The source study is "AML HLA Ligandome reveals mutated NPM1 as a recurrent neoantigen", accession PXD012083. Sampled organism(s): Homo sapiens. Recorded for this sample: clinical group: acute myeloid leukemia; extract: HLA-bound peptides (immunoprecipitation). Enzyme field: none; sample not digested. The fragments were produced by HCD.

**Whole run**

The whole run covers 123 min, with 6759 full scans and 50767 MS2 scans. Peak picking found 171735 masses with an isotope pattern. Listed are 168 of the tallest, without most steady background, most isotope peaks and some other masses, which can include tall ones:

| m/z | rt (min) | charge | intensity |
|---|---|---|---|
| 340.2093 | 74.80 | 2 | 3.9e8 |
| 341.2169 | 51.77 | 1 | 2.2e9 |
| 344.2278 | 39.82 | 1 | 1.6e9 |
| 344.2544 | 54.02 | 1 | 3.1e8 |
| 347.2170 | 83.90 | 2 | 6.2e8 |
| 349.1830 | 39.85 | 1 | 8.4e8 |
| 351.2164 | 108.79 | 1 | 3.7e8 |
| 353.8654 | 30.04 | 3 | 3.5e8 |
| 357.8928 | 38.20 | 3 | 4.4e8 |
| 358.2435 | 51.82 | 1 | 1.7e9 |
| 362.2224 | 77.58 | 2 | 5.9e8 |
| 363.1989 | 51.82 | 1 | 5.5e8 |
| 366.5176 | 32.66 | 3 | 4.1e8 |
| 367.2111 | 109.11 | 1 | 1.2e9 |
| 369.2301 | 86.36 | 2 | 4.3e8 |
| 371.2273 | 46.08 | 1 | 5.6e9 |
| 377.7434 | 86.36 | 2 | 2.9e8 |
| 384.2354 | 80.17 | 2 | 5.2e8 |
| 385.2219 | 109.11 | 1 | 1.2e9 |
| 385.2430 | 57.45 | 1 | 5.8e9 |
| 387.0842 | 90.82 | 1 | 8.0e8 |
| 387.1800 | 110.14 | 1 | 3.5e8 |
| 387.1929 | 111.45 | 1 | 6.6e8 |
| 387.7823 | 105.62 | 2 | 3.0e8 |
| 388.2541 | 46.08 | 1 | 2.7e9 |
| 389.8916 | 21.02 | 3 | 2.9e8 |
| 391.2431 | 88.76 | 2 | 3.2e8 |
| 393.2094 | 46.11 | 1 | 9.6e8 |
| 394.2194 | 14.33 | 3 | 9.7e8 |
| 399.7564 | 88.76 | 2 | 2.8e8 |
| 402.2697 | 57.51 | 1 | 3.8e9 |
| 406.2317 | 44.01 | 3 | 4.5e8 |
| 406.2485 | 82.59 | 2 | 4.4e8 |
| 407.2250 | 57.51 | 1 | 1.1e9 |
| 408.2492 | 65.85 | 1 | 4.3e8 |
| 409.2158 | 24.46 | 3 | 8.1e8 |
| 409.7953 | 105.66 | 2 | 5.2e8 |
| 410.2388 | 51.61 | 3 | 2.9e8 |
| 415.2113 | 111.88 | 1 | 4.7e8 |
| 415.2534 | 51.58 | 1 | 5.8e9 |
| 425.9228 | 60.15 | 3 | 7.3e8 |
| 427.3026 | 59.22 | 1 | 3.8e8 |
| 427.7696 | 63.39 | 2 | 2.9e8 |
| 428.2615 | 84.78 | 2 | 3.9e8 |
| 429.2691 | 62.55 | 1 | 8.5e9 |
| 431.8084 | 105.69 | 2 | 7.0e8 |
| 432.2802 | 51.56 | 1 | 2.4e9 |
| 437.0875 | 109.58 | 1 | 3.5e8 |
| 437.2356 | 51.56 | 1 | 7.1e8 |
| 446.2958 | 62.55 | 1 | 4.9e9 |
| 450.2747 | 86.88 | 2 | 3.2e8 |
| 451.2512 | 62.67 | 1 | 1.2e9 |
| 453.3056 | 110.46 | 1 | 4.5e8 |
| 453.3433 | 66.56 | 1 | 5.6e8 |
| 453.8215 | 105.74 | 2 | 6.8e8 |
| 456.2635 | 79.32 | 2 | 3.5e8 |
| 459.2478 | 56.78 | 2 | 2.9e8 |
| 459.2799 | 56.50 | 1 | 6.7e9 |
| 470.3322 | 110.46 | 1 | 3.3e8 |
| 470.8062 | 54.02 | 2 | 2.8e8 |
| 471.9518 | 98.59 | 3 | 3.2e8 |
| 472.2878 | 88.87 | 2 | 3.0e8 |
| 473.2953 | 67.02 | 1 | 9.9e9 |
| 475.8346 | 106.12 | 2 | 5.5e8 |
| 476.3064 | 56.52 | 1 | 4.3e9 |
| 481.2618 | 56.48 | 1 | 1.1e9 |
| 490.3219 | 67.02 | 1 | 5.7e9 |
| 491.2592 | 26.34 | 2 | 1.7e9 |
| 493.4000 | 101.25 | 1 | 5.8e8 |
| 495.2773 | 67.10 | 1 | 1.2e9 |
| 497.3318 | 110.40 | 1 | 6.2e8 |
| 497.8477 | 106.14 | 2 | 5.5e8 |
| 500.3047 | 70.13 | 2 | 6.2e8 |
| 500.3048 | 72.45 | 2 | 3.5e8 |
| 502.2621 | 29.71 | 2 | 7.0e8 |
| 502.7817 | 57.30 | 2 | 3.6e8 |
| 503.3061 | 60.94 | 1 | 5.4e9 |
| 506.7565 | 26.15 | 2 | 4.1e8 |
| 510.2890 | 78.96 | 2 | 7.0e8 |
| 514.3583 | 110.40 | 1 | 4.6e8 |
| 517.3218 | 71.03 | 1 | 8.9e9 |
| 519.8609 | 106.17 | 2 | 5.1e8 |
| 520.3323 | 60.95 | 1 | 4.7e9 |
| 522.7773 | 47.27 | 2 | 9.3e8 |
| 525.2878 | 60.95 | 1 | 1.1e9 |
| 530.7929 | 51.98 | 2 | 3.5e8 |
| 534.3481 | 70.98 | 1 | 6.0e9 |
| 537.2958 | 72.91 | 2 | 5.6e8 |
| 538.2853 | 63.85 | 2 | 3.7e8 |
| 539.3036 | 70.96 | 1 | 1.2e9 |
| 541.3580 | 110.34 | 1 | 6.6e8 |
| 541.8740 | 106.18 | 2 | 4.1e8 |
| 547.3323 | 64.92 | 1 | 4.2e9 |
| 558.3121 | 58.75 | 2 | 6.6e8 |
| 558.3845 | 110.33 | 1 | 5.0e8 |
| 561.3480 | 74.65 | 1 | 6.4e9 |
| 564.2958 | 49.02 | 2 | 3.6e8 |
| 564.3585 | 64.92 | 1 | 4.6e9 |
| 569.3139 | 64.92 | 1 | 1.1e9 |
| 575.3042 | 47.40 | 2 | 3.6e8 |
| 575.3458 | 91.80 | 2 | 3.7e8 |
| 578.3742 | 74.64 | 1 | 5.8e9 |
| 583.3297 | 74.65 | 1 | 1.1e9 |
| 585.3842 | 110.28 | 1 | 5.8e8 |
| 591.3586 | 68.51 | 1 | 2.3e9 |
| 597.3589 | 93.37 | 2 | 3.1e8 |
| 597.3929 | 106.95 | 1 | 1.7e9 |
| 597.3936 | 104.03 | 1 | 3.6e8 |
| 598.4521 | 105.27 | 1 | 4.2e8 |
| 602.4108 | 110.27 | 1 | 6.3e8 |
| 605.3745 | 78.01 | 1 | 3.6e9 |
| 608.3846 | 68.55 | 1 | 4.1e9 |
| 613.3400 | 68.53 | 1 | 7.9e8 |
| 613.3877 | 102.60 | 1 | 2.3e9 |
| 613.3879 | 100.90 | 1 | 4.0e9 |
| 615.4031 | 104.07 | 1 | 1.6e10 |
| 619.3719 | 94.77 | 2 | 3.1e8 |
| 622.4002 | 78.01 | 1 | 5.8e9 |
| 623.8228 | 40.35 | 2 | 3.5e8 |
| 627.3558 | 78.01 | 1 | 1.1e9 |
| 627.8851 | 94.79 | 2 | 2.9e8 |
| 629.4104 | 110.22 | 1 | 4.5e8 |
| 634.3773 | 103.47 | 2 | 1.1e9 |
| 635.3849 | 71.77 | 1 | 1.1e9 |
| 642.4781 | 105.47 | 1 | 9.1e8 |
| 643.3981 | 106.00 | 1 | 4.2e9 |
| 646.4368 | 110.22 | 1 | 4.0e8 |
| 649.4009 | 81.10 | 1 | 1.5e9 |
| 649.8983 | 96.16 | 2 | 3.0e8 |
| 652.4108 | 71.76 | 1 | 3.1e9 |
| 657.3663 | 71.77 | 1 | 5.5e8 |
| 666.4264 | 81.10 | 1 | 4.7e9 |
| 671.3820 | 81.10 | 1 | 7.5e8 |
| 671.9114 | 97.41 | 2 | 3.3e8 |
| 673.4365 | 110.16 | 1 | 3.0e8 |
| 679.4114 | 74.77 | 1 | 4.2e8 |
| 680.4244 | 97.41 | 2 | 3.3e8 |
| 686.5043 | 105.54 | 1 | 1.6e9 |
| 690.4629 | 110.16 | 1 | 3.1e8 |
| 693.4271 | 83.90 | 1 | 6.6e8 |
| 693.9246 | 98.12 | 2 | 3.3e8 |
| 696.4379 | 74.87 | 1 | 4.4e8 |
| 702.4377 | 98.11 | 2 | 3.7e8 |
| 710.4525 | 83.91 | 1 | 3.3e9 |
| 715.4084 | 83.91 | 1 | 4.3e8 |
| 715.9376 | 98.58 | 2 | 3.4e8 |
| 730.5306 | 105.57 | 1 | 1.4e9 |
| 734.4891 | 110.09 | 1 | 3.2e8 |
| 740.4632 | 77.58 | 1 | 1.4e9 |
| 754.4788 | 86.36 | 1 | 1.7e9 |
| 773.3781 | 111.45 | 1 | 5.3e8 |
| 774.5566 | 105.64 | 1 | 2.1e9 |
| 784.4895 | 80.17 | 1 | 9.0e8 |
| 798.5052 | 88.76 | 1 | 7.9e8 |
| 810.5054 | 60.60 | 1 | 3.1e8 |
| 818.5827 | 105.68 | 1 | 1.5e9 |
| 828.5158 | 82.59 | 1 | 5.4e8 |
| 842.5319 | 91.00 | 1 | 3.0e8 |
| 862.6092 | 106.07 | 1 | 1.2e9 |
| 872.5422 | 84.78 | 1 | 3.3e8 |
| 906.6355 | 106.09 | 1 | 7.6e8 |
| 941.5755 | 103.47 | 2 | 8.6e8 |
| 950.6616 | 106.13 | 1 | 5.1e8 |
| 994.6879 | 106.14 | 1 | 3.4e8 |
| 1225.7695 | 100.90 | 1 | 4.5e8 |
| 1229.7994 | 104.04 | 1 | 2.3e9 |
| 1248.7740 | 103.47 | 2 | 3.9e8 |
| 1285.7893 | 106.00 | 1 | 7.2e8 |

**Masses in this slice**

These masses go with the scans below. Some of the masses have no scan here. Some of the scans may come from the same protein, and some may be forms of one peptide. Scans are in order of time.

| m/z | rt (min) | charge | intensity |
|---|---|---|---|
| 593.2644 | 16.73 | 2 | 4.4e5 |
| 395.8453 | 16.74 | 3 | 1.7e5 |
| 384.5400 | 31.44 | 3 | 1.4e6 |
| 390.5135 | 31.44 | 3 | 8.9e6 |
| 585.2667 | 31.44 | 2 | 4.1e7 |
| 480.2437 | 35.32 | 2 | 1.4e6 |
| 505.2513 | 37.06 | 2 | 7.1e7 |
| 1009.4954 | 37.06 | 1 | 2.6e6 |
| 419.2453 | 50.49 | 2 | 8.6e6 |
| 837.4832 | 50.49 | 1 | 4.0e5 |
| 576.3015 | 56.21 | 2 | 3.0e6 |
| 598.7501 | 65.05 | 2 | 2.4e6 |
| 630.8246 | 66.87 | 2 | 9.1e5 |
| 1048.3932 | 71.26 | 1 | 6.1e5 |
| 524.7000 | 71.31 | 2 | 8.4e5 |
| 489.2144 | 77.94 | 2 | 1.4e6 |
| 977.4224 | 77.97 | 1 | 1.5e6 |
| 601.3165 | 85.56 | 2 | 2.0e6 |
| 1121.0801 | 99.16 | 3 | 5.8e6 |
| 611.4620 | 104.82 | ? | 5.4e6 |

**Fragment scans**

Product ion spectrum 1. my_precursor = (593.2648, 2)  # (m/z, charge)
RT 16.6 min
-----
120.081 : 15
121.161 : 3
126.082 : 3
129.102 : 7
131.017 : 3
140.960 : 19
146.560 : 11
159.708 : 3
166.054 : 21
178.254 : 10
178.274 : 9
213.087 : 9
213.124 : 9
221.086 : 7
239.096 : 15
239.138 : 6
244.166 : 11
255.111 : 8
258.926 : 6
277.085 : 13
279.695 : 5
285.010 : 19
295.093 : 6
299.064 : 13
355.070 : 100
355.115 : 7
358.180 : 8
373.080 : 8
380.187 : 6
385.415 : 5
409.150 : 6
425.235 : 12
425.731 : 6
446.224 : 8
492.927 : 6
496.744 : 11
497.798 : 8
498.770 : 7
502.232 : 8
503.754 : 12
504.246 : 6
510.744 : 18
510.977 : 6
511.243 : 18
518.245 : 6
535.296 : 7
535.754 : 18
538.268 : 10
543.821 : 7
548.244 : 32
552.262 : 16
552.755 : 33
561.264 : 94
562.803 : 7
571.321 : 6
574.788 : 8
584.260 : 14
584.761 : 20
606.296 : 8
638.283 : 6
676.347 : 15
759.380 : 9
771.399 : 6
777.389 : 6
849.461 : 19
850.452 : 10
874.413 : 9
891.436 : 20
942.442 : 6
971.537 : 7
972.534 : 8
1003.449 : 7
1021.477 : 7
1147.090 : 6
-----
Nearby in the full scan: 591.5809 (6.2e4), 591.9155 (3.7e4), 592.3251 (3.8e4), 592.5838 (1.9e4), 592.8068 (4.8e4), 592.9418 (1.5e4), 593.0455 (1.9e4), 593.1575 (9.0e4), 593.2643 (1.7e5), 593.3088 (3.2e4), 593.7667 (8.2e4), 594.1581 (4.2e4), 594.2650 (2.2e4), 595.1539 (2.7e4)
Fragment matches: 120.081 = F immonium, 166.054 = y1, 255.111 = b2-NH3, 277.085 = y2-H2O, 295.093 = y2, 380.187 = b6-H2O^2, 446.224 = b7^2, 502.232 = b8-NH3^2, 503.754 = y8-CH4SO^2, 510.744 = b8^2, 511.243 = b8^2 iso1, 535.754 = y8^2, 548.244 = b4, 561.264 = prec-CH4SO^2, 584.260 = prec-H2O^2, 584.761 = prec-NH3^2, 638.283 = y5, 676.347 = b5, 759.380 = b6-H2O, 777.389 = b6, 874.413 = b7-NH3, 891.436 = b7, 1003.449 = b8-NH3
Likeliest peptide: DRFEKTNEM[Oxidation]
Assignment confidence: 99%
Not ruled out: none found
Source protein: KxDL motif-containing protein 1 (KXD1, Q9BQD3)

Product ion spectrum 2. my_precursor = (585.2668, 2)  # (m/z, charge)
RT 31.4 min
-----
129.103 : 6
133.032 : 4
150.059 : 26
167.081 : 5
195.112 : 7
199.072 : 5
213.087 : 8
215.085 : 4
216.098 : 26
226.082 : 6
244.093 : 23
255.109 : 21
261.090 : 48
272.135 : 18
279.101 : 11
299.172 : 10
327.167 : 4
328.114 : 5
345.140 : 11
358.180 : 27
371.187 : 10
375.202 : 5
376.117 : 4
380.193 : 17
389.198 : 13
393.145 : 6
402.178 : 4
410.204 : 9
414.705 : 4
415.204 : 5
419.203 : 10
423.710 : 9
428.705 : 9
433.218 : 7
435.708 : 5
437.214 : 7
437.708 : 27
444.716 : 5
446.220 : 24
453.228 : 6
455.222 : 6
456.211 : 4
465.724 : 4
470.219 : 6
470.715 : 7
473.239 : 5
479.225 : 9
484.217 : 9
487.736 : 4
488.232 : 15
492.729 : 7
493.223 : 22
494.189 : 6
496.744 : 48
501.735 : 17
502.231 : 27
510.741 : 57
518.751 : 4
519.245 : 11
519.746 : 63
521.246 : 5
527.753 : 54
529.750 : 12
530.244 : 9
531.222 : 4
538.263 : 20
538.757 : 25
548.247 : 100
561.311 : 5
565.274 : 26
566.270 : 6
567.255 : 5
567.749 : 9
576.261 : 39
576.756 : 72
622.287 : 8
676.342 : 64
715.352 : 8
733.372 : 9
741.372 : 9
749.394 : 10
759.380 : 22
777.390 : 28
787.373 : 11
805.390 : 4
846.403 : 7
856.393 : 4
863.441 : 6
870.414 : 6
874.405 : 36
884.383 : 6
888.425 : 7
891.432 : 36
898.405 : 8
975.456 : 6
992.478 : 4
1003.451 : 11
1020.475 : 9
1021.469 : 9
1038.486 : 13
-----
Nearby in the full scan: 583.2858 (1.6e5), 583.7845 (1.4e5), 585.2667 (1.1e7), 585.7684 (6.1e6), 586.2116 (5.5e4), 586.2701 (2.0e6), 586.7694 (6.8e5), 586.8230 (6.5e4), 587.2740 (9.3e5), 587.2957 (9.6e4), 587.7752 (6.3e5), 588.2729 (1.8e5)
Against scan 1, the neutral mass is about 16.00 Da lighter. The peaks in common include that scan's b4, b5, b6, b7, b7^2 and b8^2. Shifted by that mass, divided by the ion's charge: that scan's y1 to 150.059, y2 to 279.101, y5 to 622.287, y8^2 to 527.753.
Fragment matches: 150.059 = y1, 216.098 = internal TN, 226.082 = internal NE-H2O, 244.093 = internal NE, 255.109 = b2-NH3, 261.090 = y2-H2O, 272.135 = b2, 279.101 = y2, 345.140 = internal TNE, 376.117 = y3-NH3, 380.193 = b6-H2O^2, 389.198 = b6^2, 393.145 = y3, 402.178 = b3-NH3, 419.203 = b3, 433.218 = internal RFE, 437.214 = b7-H2O^2, 437.708 = b7-NH3^2, 446.220 = b7^2, 473.239 = internal EKTN, 494.189 = y4, 501.735 = b8-H2O^2, 502.231 = b8-NH3^2, 510.741 = b8^2, 518.751 = y8-H2O^2, 519.245 = y8-NH3^2, 527.753 = y8^2, 531.222 = b4-NH3, 548.247 = b4, 561.311 = internal RFEK, 576.261 = prec-H2O^2, 576.756 = prec-NH3^2, 622.287 = y5, 676.342 = b5, 749.394 = a6, 759.380 = b6-H2O, 777.390 = b6, 863.441 = a7, 874.405 = b7-NH3, 891.432 = b7, 898.405 = y7, 992.478 = a8, 1003.451 = b8-NH3, 1020.475 = b8
Likeliest peptide: DRFEKTNEM
Assignment confidence: 99%
Not ruled out: none found
Source protein: KxDL motif-containing protein 1 (KXD1, Q9BQD3)

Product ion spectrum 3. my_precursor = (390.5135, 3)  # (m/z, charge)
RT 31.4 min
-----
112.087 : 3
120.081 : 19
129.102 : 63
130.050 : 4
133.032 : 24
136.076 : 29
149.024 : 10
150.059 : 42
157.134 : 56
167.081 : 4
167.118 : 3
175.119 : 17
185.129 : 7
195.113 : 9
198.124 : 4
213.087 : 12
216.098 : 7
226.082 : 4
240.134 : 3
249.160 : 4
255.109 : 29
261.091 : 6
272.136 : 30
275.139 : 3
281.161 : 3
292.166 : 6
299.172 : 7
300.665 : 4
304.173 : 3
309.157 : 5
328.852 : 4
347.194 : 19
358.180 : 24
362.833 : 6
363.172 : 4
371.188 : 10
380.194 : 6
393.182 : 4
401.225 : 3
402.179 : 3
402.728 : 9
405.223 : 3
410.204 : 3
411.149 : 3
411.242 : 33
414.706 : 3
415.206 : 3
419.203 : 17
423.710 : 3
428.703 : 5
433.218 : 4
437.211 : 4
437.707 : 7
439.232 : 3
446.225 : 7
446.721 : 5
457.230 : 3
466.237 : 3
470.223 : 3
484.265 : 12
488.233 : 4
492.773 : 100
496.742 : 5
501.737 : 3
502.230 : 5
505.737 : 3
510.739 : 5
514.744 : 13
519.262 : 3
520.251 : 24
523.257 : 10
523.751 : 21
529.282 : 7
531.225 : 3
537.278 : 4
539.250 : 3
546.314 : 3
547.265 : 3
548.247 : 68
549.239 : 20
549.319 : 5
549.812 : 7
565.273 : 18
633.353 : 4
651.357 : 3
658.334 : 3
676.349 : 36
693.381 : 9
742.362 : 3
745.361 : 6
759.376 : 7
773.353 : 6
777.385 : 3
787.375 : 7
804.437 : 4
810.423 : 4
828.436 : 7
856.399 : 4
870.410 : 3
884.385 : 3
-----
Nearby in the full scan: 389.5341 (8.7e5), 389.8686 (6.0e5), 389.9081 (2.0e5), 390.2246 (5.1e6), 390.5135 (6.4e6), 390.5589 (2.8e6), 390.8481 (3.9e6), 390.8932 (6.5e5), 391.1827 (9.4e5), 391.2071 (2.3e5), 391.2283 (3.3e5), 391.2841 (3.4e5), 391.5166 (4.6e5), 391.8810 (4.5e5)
Same neutral mass as scan 2, at another charge and at about the same time. The peaks in common include scan 2's b2, b3, b4, b5, b6, b7^2, b8^2 and y1.
Fragment matches: 112.087 = R-NH3 immonium, 120.081 = F immonium, 150.059 = y1, 255.109 = b2-NH3, 261.091 = y2-H2O, 272.136 = b2, 380.194 = b6-H2O^2, 402.179 = b3-NH3, 415.206 = internal RFE-H2O, 419.203 = b3, 433.218 = internal RFE, 437.211 = b7-H2O^2, 437.707 = b7-NH3^2, 446.225 = b7^2, 501.737 = b8-H2O^2, 502.230 = b8-NH3^2, 510.739 = b8^2, 520.251 = a4, 531.225 = b4-NH3, 548.247 = b4, 658.334 = b5-H2O, 676.349 = b5, 759.376 = b6-H2O, 777.385 = b6
Likeliest peptide: DRFEKTNEM
Assignment confidence: 99%
Not ruled out: none found
Source protein: KxDL motif-containing protein 1 (KXD1, Q9BQD3)

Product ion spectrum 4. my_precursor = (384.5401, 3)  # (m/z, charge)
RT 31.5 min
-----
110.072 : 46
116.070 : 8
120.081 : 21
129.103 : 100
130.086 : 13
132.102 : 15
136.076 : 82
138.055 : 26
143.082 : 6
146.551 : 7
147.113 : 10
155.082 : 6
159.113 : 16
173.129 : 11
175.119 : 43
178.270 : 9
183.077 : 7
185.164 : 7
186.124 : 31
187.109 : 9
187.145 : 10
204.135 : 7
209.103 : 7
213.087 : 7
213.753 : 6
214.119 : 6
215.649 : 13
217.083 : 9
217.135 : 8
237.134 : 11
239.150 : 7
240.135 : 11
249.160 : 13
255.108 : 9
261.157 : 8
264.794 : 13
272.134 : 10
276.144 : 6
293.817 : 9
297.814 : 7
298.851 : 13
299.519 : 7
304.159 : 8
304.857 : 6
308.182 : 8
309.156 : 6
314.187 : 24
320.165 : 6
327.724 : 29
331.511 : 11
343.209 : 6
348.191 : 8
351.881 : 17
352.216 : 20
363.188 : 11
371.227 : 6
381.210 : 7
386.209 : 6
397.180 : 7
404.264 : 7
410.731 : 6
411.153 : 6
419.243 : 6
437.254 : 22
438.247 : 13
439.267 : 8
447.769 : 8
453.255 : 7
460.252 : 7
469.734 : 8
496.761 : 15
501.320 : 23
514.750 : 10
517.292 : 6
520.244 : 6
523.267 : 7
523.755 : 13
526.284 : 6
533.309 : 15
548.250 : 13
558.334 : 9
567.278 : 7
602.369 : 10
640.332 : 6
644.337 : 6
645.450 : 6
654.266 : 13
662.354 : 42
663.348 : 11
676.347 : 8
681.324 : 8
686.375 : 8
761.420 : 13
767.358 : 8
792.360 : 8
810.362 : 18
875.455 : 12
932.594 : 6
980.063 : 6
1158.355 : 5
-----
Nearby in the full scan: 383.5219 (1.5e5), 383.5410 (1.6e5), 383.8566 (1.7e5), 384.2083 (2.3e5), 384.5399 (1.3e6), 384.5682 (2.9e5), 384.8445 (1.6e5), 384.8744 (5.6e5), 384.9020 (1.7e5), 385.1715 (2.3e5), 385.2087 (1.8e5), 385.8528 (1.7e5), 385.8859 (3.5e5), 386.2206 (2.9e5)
Fragment matches: 136.076 = Y immonium, 175.119 = y1, 249.160 = a2, 304.159 = y2, 381.210 = y6^2, 533.309 = y4, 644.337 = y5-H2O, 662.354 = y5, 761.420 = y6, 875.455 = y7
Likeliest peptide: YINVETKER
Assignment confidence: 99%
Not ruled out: none found
Source protein: GSK3B-interacting protein (GSKIP, Q9P0R6)

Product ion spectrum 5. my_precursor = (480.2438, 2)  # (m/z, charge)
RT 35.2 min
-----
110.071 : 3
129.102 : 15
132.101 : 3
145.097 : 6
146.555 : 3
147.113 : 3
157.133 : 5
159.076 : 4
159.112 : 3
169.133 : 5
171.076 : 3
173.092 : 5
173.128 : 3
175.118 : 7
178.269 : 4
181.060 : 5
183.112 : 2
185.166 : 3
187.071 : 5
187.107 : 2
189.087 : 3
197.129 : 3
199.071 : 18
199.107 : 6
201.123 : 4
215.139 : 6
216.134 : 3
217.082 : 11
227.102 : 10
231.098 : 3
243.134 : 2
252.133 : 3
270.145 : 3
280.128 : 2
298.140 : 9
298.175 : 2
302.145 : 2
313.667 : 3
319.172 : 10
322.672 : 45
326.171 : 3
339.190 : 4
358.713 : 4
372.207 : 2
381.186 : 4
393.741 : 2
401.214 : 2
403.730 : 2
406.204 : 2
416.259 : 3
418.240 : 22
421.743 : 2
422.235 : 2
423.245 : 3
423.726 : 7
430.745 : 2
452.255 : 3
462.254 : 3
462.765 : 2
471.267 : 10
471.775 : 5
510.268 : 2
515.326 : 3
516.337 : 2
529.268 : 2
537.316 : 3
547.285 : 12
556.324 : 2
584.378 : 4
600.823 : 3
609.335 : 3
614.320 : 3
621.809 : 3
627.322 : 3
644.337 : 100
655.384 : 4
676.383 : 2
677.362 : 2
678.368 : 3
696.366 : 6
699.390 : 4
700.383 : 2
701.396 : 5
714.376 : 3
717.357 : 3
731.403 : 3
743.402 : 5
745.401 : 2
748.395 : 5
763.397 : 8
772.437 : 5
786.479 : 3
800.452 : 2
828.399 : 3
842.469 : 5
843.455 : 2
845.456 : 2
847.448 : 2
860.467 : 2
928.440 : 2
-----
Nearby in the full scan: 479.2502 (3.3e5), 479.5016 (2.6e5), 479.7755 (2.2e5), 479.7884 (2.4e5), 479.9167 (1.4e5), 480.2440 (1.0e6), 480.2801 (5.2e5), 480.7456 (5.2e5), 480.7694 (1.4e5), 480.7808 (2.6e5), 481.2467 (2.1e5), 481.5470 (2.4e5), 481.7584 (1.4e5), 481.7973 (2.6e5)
Fragment matches: 159.112 = internal SV-CO, 169.133 = internal VP-CO, 175.118 = y1, 187.107 = internal SV, 189.087 = a2, 197.129 = internal VP, 199.071 = b2-H2O, 199.107 = internal PE-CO, 217.082 = b2, 227.102 = internal PE, 298.140 = b3-H2O, 302.145 = y3-NH3, 313.667 = y6-H2O^2, 319.172 = y3, 322.672 = y6^2, 326.171 = internal VPE, 372.207 = y7^2, 401.214 = y4-NH3, 418.240 = y4, 529.268 = y5-H2O, 547.285 = y5, 644.337 = y6, 743.402 = y7
Likeliest peptide: ESVPEVGSR
Assignment confidence: 99%
Not ruled out: none found
Source protein: Allergin-1 (MILR1, Q7Z6M3)

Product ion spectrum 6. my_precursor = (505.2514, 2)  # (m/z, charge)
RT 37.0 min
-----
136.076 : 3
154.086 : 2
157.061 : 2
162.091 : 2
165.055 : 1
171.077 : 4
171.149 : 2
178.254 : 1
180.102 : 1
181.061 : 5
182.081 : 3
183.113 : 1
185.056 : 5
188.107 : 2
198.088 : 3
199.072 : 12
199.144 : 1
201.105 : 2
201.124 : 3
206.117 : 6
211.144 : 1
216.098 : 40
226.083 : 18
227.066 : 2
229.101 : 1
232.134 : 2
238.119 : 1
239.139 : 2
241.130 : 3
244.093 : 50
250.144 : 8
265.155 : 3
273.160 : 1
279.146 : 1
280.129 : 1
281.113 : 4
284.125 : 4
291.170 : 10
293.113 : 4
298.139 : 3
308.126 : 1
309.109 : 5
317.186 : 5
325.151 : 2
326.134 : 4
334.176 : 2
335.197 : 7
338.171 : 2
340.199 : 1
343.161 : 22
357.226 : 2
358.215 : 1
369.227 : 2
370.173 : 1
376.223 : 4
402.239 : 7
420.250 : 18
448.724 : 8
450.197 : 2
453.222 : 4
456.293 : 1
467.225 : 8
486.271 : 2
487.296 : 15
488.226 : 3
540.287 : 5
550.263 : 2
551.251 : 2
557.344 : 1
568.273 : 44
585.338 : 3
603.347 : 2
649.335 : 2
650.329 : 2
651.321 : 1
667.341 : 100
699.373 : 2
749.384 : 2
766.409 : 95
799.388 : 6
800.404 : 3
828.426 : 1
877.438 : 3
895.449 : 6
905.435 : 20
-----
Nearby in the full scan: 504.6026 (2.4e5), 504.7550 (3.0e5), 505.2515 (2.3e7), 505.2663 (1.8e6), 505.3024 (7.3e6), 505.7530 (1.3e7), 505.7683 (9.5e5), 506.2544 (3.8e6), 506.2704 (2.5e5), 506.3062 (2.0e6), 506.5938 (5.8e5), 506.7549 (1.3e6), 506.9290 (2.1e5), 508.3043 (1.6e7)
Fragment matches: 136.076 = Y immonium, 171.149 = internal VV-CO, 182.081 = y1, 183.113 = internal VT-H2O, 199.144 = internal VV, 201.124 = internal VT, 216.098 = a2, 226.083 = b2-H2O, 227.066 = b2-NH3, 244.093 = b2, 293.113 = y2-H2O, 325.151 = b3-H2O, 326.134 = b3-NH3, 334.176 = y5^2, 343.161 = b3, 357.226 = internal VTR, 450.197 = y3-NH3, 456.293 = internal VVTR, 467.225 = y3, 486.271 = internal VTRE, 550.263 = y4-H2O, 551.251 = y4-NH3, 568.273 = y4, 649.335 = y5-H2O, 667.341 = y5, 699.373 = b6, 749.384 = y6-NH3, 766.409 = y6, 828.426 = b7, 877.438 = y7-H2O, 895.449 = y7
Likeliest peptide: NEVVTREY
Assignment confidence: 99%
Not ruled out: none found
Source protein: Large ribosomal subunit protein eL31 (RPL31, P62899)

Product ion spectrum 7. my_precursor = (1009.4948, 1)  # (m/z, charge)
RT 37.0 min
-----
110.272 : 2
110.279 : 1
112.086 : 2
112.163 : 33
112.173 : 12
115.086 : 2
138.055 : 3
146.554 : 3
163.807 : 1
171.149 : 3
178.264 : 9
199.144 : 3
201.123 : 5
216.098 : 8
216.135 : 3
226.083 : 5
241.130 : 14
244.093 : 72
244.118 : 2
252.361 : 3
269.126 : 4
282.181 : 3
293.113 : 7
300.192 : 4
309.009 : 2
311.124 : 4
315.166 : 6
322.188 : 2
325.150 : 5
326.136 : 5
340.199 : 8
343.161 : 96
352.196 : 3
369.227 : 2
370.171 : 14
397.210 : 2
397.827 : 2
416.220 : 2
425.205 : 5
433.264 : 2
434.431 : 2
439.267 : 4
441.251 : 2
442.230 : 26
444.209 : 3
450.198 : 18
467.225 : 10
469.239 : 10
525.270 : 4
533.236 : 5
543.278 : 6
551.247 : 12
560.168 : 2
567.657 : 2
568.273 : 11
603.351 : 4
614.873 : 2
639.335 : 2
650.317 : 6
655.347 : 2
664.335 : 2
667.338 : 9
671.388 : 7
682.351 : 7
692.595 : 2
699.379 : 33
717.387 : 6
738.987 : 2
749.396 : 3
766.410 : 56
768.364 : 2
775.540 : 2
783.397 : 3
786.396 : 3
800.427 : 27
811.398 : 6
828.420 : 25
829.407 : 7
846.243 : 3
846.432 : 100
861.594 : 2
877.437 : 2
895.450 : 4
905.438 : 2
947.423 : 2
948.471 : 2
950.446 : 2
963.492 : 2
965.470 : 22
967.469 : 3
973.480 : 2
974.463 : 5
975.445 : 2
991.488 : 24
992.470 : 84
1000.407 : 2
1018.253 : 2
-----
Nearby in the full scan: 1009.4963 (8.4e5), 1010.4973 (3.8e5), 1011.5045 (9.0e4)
The same neutral mass as scan 6, in a different charge state and at about the same time. Recurring here: scan 6's b3, b6, b7, y3, y4, y5, y6 and y7.
Fragment matches: 112.086 = R-NH3 immonium, 171.149 = internal VV-CO, 199.144 = internal VV, 201.123 = internal VT, 216.098 = a2, 244.093 = b2, 282.181 = internal VVT-H2O, 293.113 = y2-H2O, 300.192 = internal VVT, 311.124 = y2, 315.166 = a3, 343.161 = b3, 425.205 = b4-NH3, 442.230 = b4, 467.225 = y3, 525.270 = b5-H2O, 543.278 = b5, 551.247 = y4-NH3, 568.273 = y4, 650.317 = y5-NH3, 667.338 = y5, 671.388 = a6, 682.351 = b6-NH3, 699.379 = b6, 766.410 = y6, 800.427 = a7, 811.398 = b7-NH3, 828.420 = b7, 877.437 = y7-H2O, 895.450 = y7, 991.488 = prec-H2O, 992.470 = prec-NH3
Likeliest peptide: NEVVTREY
Assignment confidence: 99%
Not ruled out: none found
Source protein: Large ribosomal subunit protein eL31 (RPL31, P62899)

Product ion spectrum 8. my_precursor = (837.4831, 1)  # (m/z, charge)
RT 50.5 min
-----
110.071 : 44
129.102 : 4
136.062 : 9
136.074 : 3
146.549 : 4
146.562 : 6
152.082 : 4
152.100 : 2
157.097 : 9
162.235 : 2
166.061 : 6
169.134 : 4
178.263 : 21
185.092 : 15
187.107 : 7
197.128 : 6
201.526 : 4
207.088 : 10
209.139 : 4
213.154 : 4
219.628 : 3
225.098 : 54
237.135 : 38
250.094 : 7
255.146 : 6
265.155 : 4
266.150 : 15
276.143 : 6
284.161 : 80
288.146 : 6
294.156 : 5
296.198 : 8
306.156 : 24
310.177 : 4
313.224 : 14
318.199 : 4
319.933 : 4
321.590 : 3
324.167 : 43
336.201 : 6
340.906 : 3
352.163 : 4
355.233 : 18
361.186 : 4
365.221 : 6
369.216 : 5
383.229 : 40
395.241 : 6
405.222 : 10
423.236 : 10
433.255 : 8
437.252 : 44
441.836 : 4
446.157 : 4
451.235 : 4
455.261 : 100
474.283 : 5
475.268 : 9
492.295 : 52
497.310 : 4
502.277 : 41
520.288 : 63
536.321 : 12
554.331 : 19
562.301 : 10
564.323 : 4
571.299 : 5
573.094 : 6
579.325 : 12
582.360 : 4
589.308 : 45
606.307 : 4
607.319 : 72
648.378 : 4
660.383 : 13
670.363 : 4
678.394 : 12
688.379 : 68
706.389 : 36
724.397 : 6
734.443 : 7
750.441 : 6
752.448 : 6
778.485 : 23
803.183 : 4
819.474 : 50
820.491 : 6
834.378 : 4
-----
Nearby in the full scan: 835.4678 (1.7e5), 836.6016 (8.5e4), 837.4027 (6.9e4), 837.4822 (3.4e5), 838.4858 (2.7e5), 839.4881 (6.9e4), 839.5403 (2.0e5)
Fragment matches: 110.071 = H immonium, 157.097 = a2, 169.134 = internal PV-CO, 185.092 = b2, 187.107 = internal SV, 197.128 = internal PV, 207.088 = internal HS-H2O, 209.139 = internal VH-CO, 225.098 = internal HS, 237.135 = internal VH, 284.161 = b3, 296.198 = internal PVV, 306.156 = internal VHS-H2O, 318.199 = y3, 324.167 = internal VHS, 336.201 = internal VVH, 355.233 = a4, 365.221 = b4-H2O, 383.229 = b4, 423.236 = internal VVHS, 433.255 = internal PVVH, 437.252 = y4-H2O, 455.261 = y4, 492.295 = a5, 502.277 = b5-H2O, 520.288 = b5, 536.321 = y5-H2O, 554.331 = y5, 579.325 = a6, 589.308 = b6-H2O, 607.319 = b6, 678.394 = a7, 688.379 = b7-H2O, 706.389 = b7, 819.474 = prec-H2O
Likeliest peptide: SPVVHSVL
Assignment confidence: 99%
Not ruled out: none found
Source protein: Adhesion G-protein coupled receptor G5 (ADGRG5, Q8IZF4)

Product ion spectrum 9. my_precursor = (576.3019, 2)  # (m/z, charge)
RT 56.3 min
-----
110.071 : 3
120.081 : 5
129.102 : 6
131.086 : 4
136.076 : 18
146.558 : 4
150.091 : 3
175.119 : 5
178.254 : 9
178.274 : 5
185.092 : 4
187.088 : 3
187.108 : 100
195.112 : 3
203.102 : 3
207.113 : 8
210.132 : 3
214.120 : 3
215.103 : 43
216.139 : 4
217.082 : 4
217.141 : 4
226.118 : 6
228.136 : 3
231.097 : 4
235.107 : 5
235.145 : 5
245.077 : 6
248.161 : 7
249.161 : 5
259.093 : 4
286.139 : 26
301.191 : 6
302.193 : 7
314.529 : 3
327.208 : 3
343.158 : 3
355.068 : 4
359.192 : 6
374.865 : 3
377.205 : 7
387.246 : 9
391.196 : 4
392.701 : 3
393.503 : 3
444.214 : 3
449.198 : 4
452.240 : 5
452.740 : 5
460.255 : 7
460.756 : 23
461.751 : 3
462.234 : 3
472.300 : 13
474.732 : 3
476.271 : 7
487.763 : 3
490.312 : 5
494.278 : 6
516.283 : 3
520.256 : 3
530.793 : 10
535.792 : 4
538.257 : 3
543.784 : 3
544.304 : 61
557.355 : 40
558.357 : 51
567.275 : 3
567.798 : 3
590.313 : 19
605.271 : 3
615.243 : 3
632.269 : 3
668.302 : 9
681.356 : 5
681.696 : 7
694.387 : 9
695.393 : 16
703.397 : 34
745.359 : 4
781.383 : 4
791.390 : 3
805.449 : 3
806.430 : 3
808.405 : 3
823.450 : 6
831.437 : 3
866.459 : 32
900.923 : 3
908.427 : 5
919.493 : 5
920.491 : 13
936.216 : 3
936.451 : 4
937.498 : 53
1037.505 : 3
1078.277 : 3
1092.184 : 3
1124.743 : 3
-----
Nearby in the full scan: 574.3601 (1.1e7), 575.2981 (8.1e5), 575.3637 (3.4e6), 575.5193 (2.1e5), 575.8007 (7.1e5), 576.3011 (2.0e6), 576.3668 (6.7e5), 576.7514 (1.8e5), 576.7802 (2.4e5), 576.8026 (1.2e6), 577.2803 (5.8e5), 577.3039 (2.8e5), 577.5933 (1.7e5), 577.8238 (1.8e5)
Fragment matches: 129.102 = y1-H2O, 136.076 = Y immonium, 187.108 = a2, 203.102 = internal ET-CO, 207.113 = internal AY-CO, 214.120 = internal NV, 215.103 = b2, 228.136 = internal IN, 231.097 = internal ET, 235.107 = internal AY, 248.161 = y2, 286.139 = b3, 359.192 = y3-H2O, 377.205 = y3, 391.196 = internal YIN, 449.198 = b4, 462.234 = internal AYIN, 476.271 = y4, 590.313 = y5, 703.397 = y6, 866.459 = y7, 919.493 = y8-H2O, 937.498 = y8
Likeliest peptide: DVAYINVETK
Assignment confidence: 99%
Not ruled out: none found
Source protein: GSK3B-interacting protein (GSKIP, Q9P0R6)

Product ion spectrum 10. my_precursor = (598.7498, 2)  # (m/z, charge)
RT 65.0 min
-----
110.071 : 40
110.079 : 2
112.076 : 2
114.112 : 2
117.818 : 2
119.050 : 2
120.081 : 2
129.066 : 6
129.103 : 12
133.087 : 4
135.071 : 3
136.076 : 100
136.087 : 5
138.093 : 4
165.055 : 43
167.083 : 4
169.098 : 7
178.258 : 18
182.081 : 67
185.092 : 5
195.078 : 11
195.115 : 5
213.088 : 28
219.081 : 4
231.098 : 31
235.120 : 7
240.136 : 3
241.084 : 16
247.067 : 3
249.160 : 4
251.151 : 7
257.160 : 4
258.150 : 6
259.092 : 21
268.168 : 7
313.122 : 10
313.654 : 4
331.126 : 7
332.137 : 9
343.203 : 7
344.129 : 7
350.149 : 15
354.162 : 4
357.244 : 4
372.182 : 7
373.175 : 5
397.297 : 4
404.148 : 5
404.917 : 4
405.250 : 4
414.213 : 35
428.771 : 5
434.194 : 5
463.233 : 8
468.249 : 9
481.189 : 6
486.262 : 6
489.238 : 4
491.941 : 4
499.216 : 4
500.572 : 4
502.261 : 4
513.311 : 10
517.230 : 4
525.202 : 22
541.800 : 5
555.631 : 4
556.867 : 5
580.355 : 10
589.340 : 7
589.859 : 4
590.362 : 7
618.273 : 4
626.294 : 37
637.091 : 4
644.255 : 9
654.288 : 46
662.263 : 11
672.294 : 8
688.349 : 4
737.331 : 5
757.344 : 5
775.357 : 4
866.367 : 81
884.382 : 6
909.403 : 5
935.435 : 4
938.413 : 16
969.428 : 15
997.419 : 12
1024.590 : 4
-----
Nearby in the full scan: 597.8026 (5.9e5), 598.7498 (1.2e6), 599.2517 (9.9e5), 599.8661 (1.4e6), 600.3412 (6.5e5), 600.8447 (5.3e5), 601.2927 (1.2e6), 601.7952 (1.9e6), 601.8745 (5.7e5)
Fragment matches: 110.071 = H immonium, 136.076 = Y immonium, 182.081 = y1, 185.092 = internal PD-CO, 213.088 = internal PD, 231.098 = a2, 235.120 = internal HP, 241.084 = b2-H2O, 251.151 = internal LH, 259.092 = b2, 313.122 = y2, 344.129 = internal PDM, 350.149 = internal HPD, 404.148 = b3-H2O, 414.213 = internal YLH, 463.233 = internal LHPD, 481.189 = internal HPDM, 499.216 = b8-H2O^2, 517.230 = b4-H2O, 525.202 = y4, 644.255 = y5-H2O, 654.288 = b5-H2O, 662.263 = y5, 672.294 = b5, 757.344 = y6-H2O, 775.357 = y6, 866.367 = b7-H2O, 884.382 = b7, 938.413 = y7, 997.419 = b8-H2O
Likeliest peptide: EEYLHPDMY
Assignment confidence: 99%
Not ruled out: none found
Source protein: Serine/threonine-protein kinase TBK1 (TBK1, Q9UHD2) (or a close relative)

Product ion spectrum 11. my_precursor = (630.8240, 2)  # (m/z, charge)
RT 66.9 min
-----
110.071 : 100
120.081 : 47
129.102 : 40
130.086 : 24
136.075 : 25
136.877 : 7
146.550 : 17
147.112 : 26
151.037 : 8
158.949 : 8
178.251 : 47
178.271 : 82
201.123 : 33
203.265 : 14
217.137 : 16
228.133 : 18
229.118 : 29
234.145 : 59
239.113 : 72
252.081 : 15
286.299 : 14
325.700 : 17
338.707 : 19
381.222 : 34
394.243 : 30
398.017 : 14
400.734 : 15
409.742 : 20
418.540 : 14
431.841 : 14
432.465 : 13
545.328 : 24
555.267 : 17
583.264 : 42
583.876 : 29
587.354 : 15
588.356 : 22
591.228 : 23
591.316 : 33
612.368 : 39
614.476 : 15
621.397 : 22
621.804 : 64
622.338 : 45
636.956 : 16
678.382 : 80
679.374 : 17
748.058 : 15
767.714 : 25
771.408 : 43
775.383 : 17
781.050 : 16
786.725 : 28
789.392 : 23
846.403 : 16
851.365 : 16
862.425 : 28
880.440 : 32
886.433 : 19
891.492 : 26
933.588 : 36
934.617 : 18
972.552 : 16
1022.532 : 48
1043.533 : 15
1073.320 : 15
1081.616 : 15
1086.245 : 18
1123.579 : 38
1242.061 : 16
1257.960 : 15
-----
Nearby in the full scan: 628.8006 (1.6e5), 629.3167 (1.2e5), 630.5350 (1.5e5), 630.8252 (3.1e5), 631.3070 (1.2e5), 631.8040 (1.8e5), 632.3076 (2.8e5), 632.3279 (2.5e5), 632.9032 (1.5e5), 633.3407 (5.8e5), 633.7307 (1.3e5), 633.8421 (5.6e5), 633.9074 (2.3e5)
Fragment matches: 110.071 = H immonium, 120.081 = F immonium, 129.102 = y1-H2O, 130.086 = y1-NH3, 147.112 = y1, 234.145 = y2, 239.113 = b2, 555.267 = a5, 583.264 = b5, 678.382 = y6, 862.425 = b8-H2O, 880.440 = b8, 891.492 = y8, 1022.532 = y9, 1123.579 = y10
Likeliest peptide: HTMNVPSLFSK
Assignment confidence: 99%
Not ruled out: none found
Source protein: Biogenesis of lysosome-related organelles complex 1 subunit 4 (BLOC1S4, Q9NUP1)

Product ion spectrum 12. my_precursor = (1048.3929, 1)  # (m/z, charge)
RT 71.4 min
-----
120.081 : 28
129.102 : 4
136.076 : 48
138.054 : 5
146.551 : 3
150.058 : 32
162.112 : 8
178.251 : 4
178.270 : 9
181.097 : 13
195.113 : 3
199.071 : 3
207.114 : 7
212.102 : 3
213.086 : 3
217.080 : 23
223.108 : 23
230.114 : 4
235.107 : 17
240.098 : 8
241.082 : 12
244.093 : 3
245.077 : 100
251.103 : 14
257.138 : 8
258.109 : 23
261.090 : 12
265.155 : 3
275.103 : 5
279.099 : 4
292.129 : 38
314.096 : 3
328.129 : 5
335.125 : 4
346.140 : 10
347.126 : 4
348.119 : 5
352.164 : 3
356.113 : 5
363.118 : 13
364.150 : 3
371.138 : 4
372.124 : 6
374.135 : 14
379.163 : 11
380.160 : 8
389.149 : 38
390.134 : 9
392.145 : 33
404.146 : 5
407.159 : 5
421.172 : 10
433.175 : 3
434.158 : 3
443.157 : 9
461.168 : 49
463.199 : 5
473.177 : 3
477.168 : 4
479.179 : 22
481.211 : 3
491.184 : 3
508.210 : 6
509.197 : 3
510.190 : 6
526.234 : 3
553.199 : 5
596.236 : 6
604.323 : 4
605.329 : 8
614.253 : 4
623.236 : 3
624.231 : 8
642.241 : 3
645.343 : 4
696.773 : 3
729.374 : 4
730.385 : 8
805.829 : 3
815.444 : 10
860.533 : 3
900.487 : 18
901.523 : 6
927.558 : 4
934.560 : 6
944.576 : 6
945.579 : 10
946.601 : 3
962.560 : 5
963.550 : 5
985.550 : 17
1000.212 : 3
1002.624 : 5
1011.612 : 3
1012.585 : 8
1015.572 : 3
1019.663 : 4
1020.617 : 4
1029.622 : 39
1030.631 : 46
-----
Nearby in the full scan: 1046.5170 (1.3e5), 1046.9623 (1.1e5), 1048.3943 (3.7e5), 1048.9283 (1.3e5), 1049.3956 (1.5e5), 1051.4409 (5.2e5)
Fragment matches: 120.081 = F immonium, 136.076 = Y immonium, 150.058 = y1, 217.080 = a2, 245.077 = b2, 261.090 = y2-H2O, 279.099 = y2, 364.150 = a3, 379.163 = internal SYQ, 389.149 = y3-H2O, 392.145 = b3, 407.159 = y3, 421.172 = internal YQE, 461.168 = b4-H2O, 479.179 = b4, 553.199 = y4-NH3, 624.231 = b5-H2O, 642.241 = b5
Likeliest peptide: DEFSYQEM
Assignment confidence: 99%
Not ruled out: none found
Source protein: Spermidine synthase (SRM, P19623)

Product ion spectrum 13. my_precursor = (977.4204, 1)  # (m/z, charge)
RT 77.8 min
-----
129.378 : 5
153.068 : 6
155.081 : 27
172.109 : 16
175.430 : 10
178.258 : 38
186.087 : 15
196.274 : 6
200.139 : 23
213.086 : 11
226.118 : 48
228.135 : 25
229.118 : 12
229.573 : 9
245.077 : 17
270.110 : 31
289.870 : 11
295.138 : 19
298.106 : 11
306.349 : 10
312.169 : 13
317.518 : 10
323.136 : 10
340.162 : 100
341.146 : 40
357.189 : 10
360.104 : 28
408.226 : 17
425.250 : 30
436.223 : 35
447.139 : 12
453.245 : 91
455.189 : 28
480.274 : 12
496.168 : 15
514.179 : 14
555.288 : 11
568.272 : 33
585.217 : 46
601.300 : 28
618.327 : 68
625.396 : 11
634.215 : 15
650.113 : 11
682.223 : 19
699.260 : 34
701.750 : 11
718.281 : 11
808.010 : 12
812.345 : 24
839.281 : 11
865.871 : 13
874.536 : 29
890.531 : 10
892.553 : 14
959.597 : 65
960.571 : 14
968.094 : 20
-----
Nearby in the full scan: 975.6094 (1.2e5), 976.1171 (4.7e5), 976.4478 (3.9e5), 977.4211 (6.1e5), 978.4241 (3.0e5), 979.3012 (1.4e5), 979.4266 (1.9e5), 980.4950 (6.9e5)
Fragment matches: 226.118 = internal PGA, 245.077 = b2, 270.110 = internal DPG, 340.162 = internal PGAN, 341.146 = internal DPGA, 360.104 = b3, 453.245 = internal PGANL, 496.168 = b5-H2O, 514.179 = b5, 585.217 = b6, 601.300 = y6-NH3, 618.327 = y6, 699.260 = b7, 812.345 = b8
Likeliest peptide: DEDPGANLF
Assignment confidence: 99%
Not ruled out: none found
Source protein: Cilia- and flagella-associated protein 119 (CFAP119, A1A4V9)

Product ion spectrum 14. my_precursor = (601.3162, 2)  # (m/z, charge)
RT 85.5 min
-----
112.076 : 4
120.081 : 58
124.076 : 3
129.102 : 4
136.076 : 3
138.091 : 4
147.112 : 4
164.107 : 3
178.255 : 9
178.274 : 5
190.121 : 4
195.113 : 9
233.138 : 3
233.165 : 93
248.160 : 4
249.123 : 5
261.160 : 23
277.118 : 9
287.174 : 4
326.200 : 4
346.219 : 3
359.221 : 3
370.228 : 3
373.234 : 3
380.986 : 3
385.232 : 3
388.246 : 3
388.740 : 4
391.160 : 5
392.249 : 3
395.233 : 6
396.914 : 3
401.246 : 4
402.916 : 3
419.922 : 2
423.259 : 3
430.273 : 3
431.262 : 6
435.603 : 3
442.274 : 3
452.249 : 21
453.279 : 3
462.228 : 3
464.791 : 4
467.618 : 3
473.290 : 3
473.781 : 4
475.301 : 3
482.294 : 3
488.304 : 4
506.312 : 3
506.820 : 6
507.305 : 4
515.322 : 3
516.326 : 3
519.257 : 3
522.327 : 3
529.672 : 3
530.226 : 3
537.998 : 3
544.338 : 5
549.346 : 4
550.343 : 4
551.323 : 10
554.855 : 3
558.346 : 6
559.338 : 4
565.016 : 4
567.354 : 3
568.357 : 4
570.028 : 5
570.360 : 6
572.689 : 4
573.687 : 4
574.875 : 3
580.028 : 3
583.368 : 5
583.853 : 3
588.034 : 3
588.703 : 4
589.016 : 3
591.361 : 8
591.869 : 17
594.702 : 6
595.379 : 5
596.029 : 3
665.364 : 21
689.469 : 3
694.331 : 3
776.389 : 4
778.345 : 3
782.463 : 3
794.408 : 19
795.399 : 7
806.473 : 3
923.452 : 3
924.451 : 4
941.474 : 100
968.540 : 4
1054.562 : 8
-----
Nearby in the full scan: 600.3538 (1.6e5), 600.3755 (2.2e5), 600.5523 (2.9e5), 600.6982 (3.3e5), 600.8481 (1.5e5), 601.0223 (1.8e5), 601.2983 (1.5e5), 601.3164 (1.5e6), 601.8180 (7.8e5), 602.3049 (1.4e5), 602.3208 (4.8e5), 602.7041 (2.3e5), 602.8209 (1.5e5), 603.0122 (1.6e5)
Fragment matches: 120.081 = F immonium, 129.102 = y1-H2O, 147.112 = y1, 233.165 = a2, 248.160 = y2, 249.123 = internal FT, 261.160 = b2, 277.118 = internal FE, 391.160 = internal FEN, 395.233 = y3, 452.249 = y4, 462.228 = y8-H2O^2, 519.257 = b4-H2O, 551.323 = y5, 665.364 = y6, 776.389 = y7-H2O, 794.408 = y7, 923.452 = y8-H2O, 924.451 = y8-NH3, 941.474 = y8, 1054.562 = y9
Likeliest peptide: FIFENVGFTK
Assignment confidence: 99%
Not ruled out: none found
Source protein: Guanine nucleotide exchange factor MSS4 (RABIF, P47224)

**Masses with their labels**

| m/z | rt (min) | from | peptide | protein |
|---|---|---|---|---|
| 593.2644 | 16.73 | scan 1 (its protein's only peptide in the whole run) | DRFEKTNEM[Oxidation] | KXD1 (rests on one peptide) |
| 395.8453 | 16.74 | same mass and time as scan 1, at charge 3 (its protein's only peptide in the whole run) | DRFEKTNEM[Oxidation] | KXD1 (rests on one peptide) |
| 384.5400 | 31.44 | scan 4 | YINVETKER | GSKIP |
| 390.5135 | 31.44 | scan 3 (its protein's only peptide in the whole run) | DRFEKTNEM | KXD1 (rests on one peptide) |
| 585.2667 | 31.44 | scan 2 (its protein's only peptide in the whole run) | DRFEKTNEM | KXD1 (rests on one peptide) |
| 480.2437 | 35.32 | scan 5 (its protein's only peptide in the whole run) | ESVPEVGSR | MILR1 (rests on one peptide) |
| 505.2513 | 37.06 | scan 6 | NEVVTREY | RPL31 |
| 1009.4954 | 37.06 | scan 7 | NEVVTREY | RPL31 |
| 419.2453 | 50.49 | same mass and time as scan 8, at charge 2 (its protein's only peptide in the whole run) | SPVVHSVL | ADGRG5 (rests on one peptide) |
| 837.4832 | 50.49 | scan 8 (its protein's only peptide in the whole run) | SPVVHSVL | ADGRG5 (rests on one peptide) |
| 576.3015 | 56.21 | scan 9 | DVAYINVETK | GSKIP |
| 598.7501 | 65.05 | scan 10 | EEYLHPDMY | TBK1 (or a close relative) |
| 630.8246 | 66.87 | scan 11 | HTMNVPSLFSK | BLOC1S4 |
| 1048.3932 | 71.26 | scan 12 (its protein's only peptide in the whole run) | DEFSYQEM | SRM (rests on one peptide) |
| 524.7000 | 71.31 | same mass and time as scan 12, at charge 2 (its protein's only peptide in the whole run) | DEFSYQEM | SRM (rests on one peptide) |
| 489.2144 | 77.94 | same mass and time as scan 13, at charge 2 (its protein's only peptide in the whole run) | DEDPGANLF | CFAP119 (rests on one peptide) |
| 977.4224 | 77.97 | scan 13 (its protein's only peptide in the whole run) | DEDPGANLF | CFAP119 (rests on one peptide) |
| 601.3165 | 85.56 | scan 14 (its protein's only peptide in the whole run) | FIFENVGFTK | RABIF (rests on one peptide) |
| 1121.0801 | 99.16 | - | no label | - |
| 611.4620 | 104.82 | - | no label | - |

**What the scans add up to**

- Scans 4 and 9: 2 peptides of GSK3B-interacting protein (GSKIP, Q9P0R6). These scans cover residues 62-73 of its 139 residues.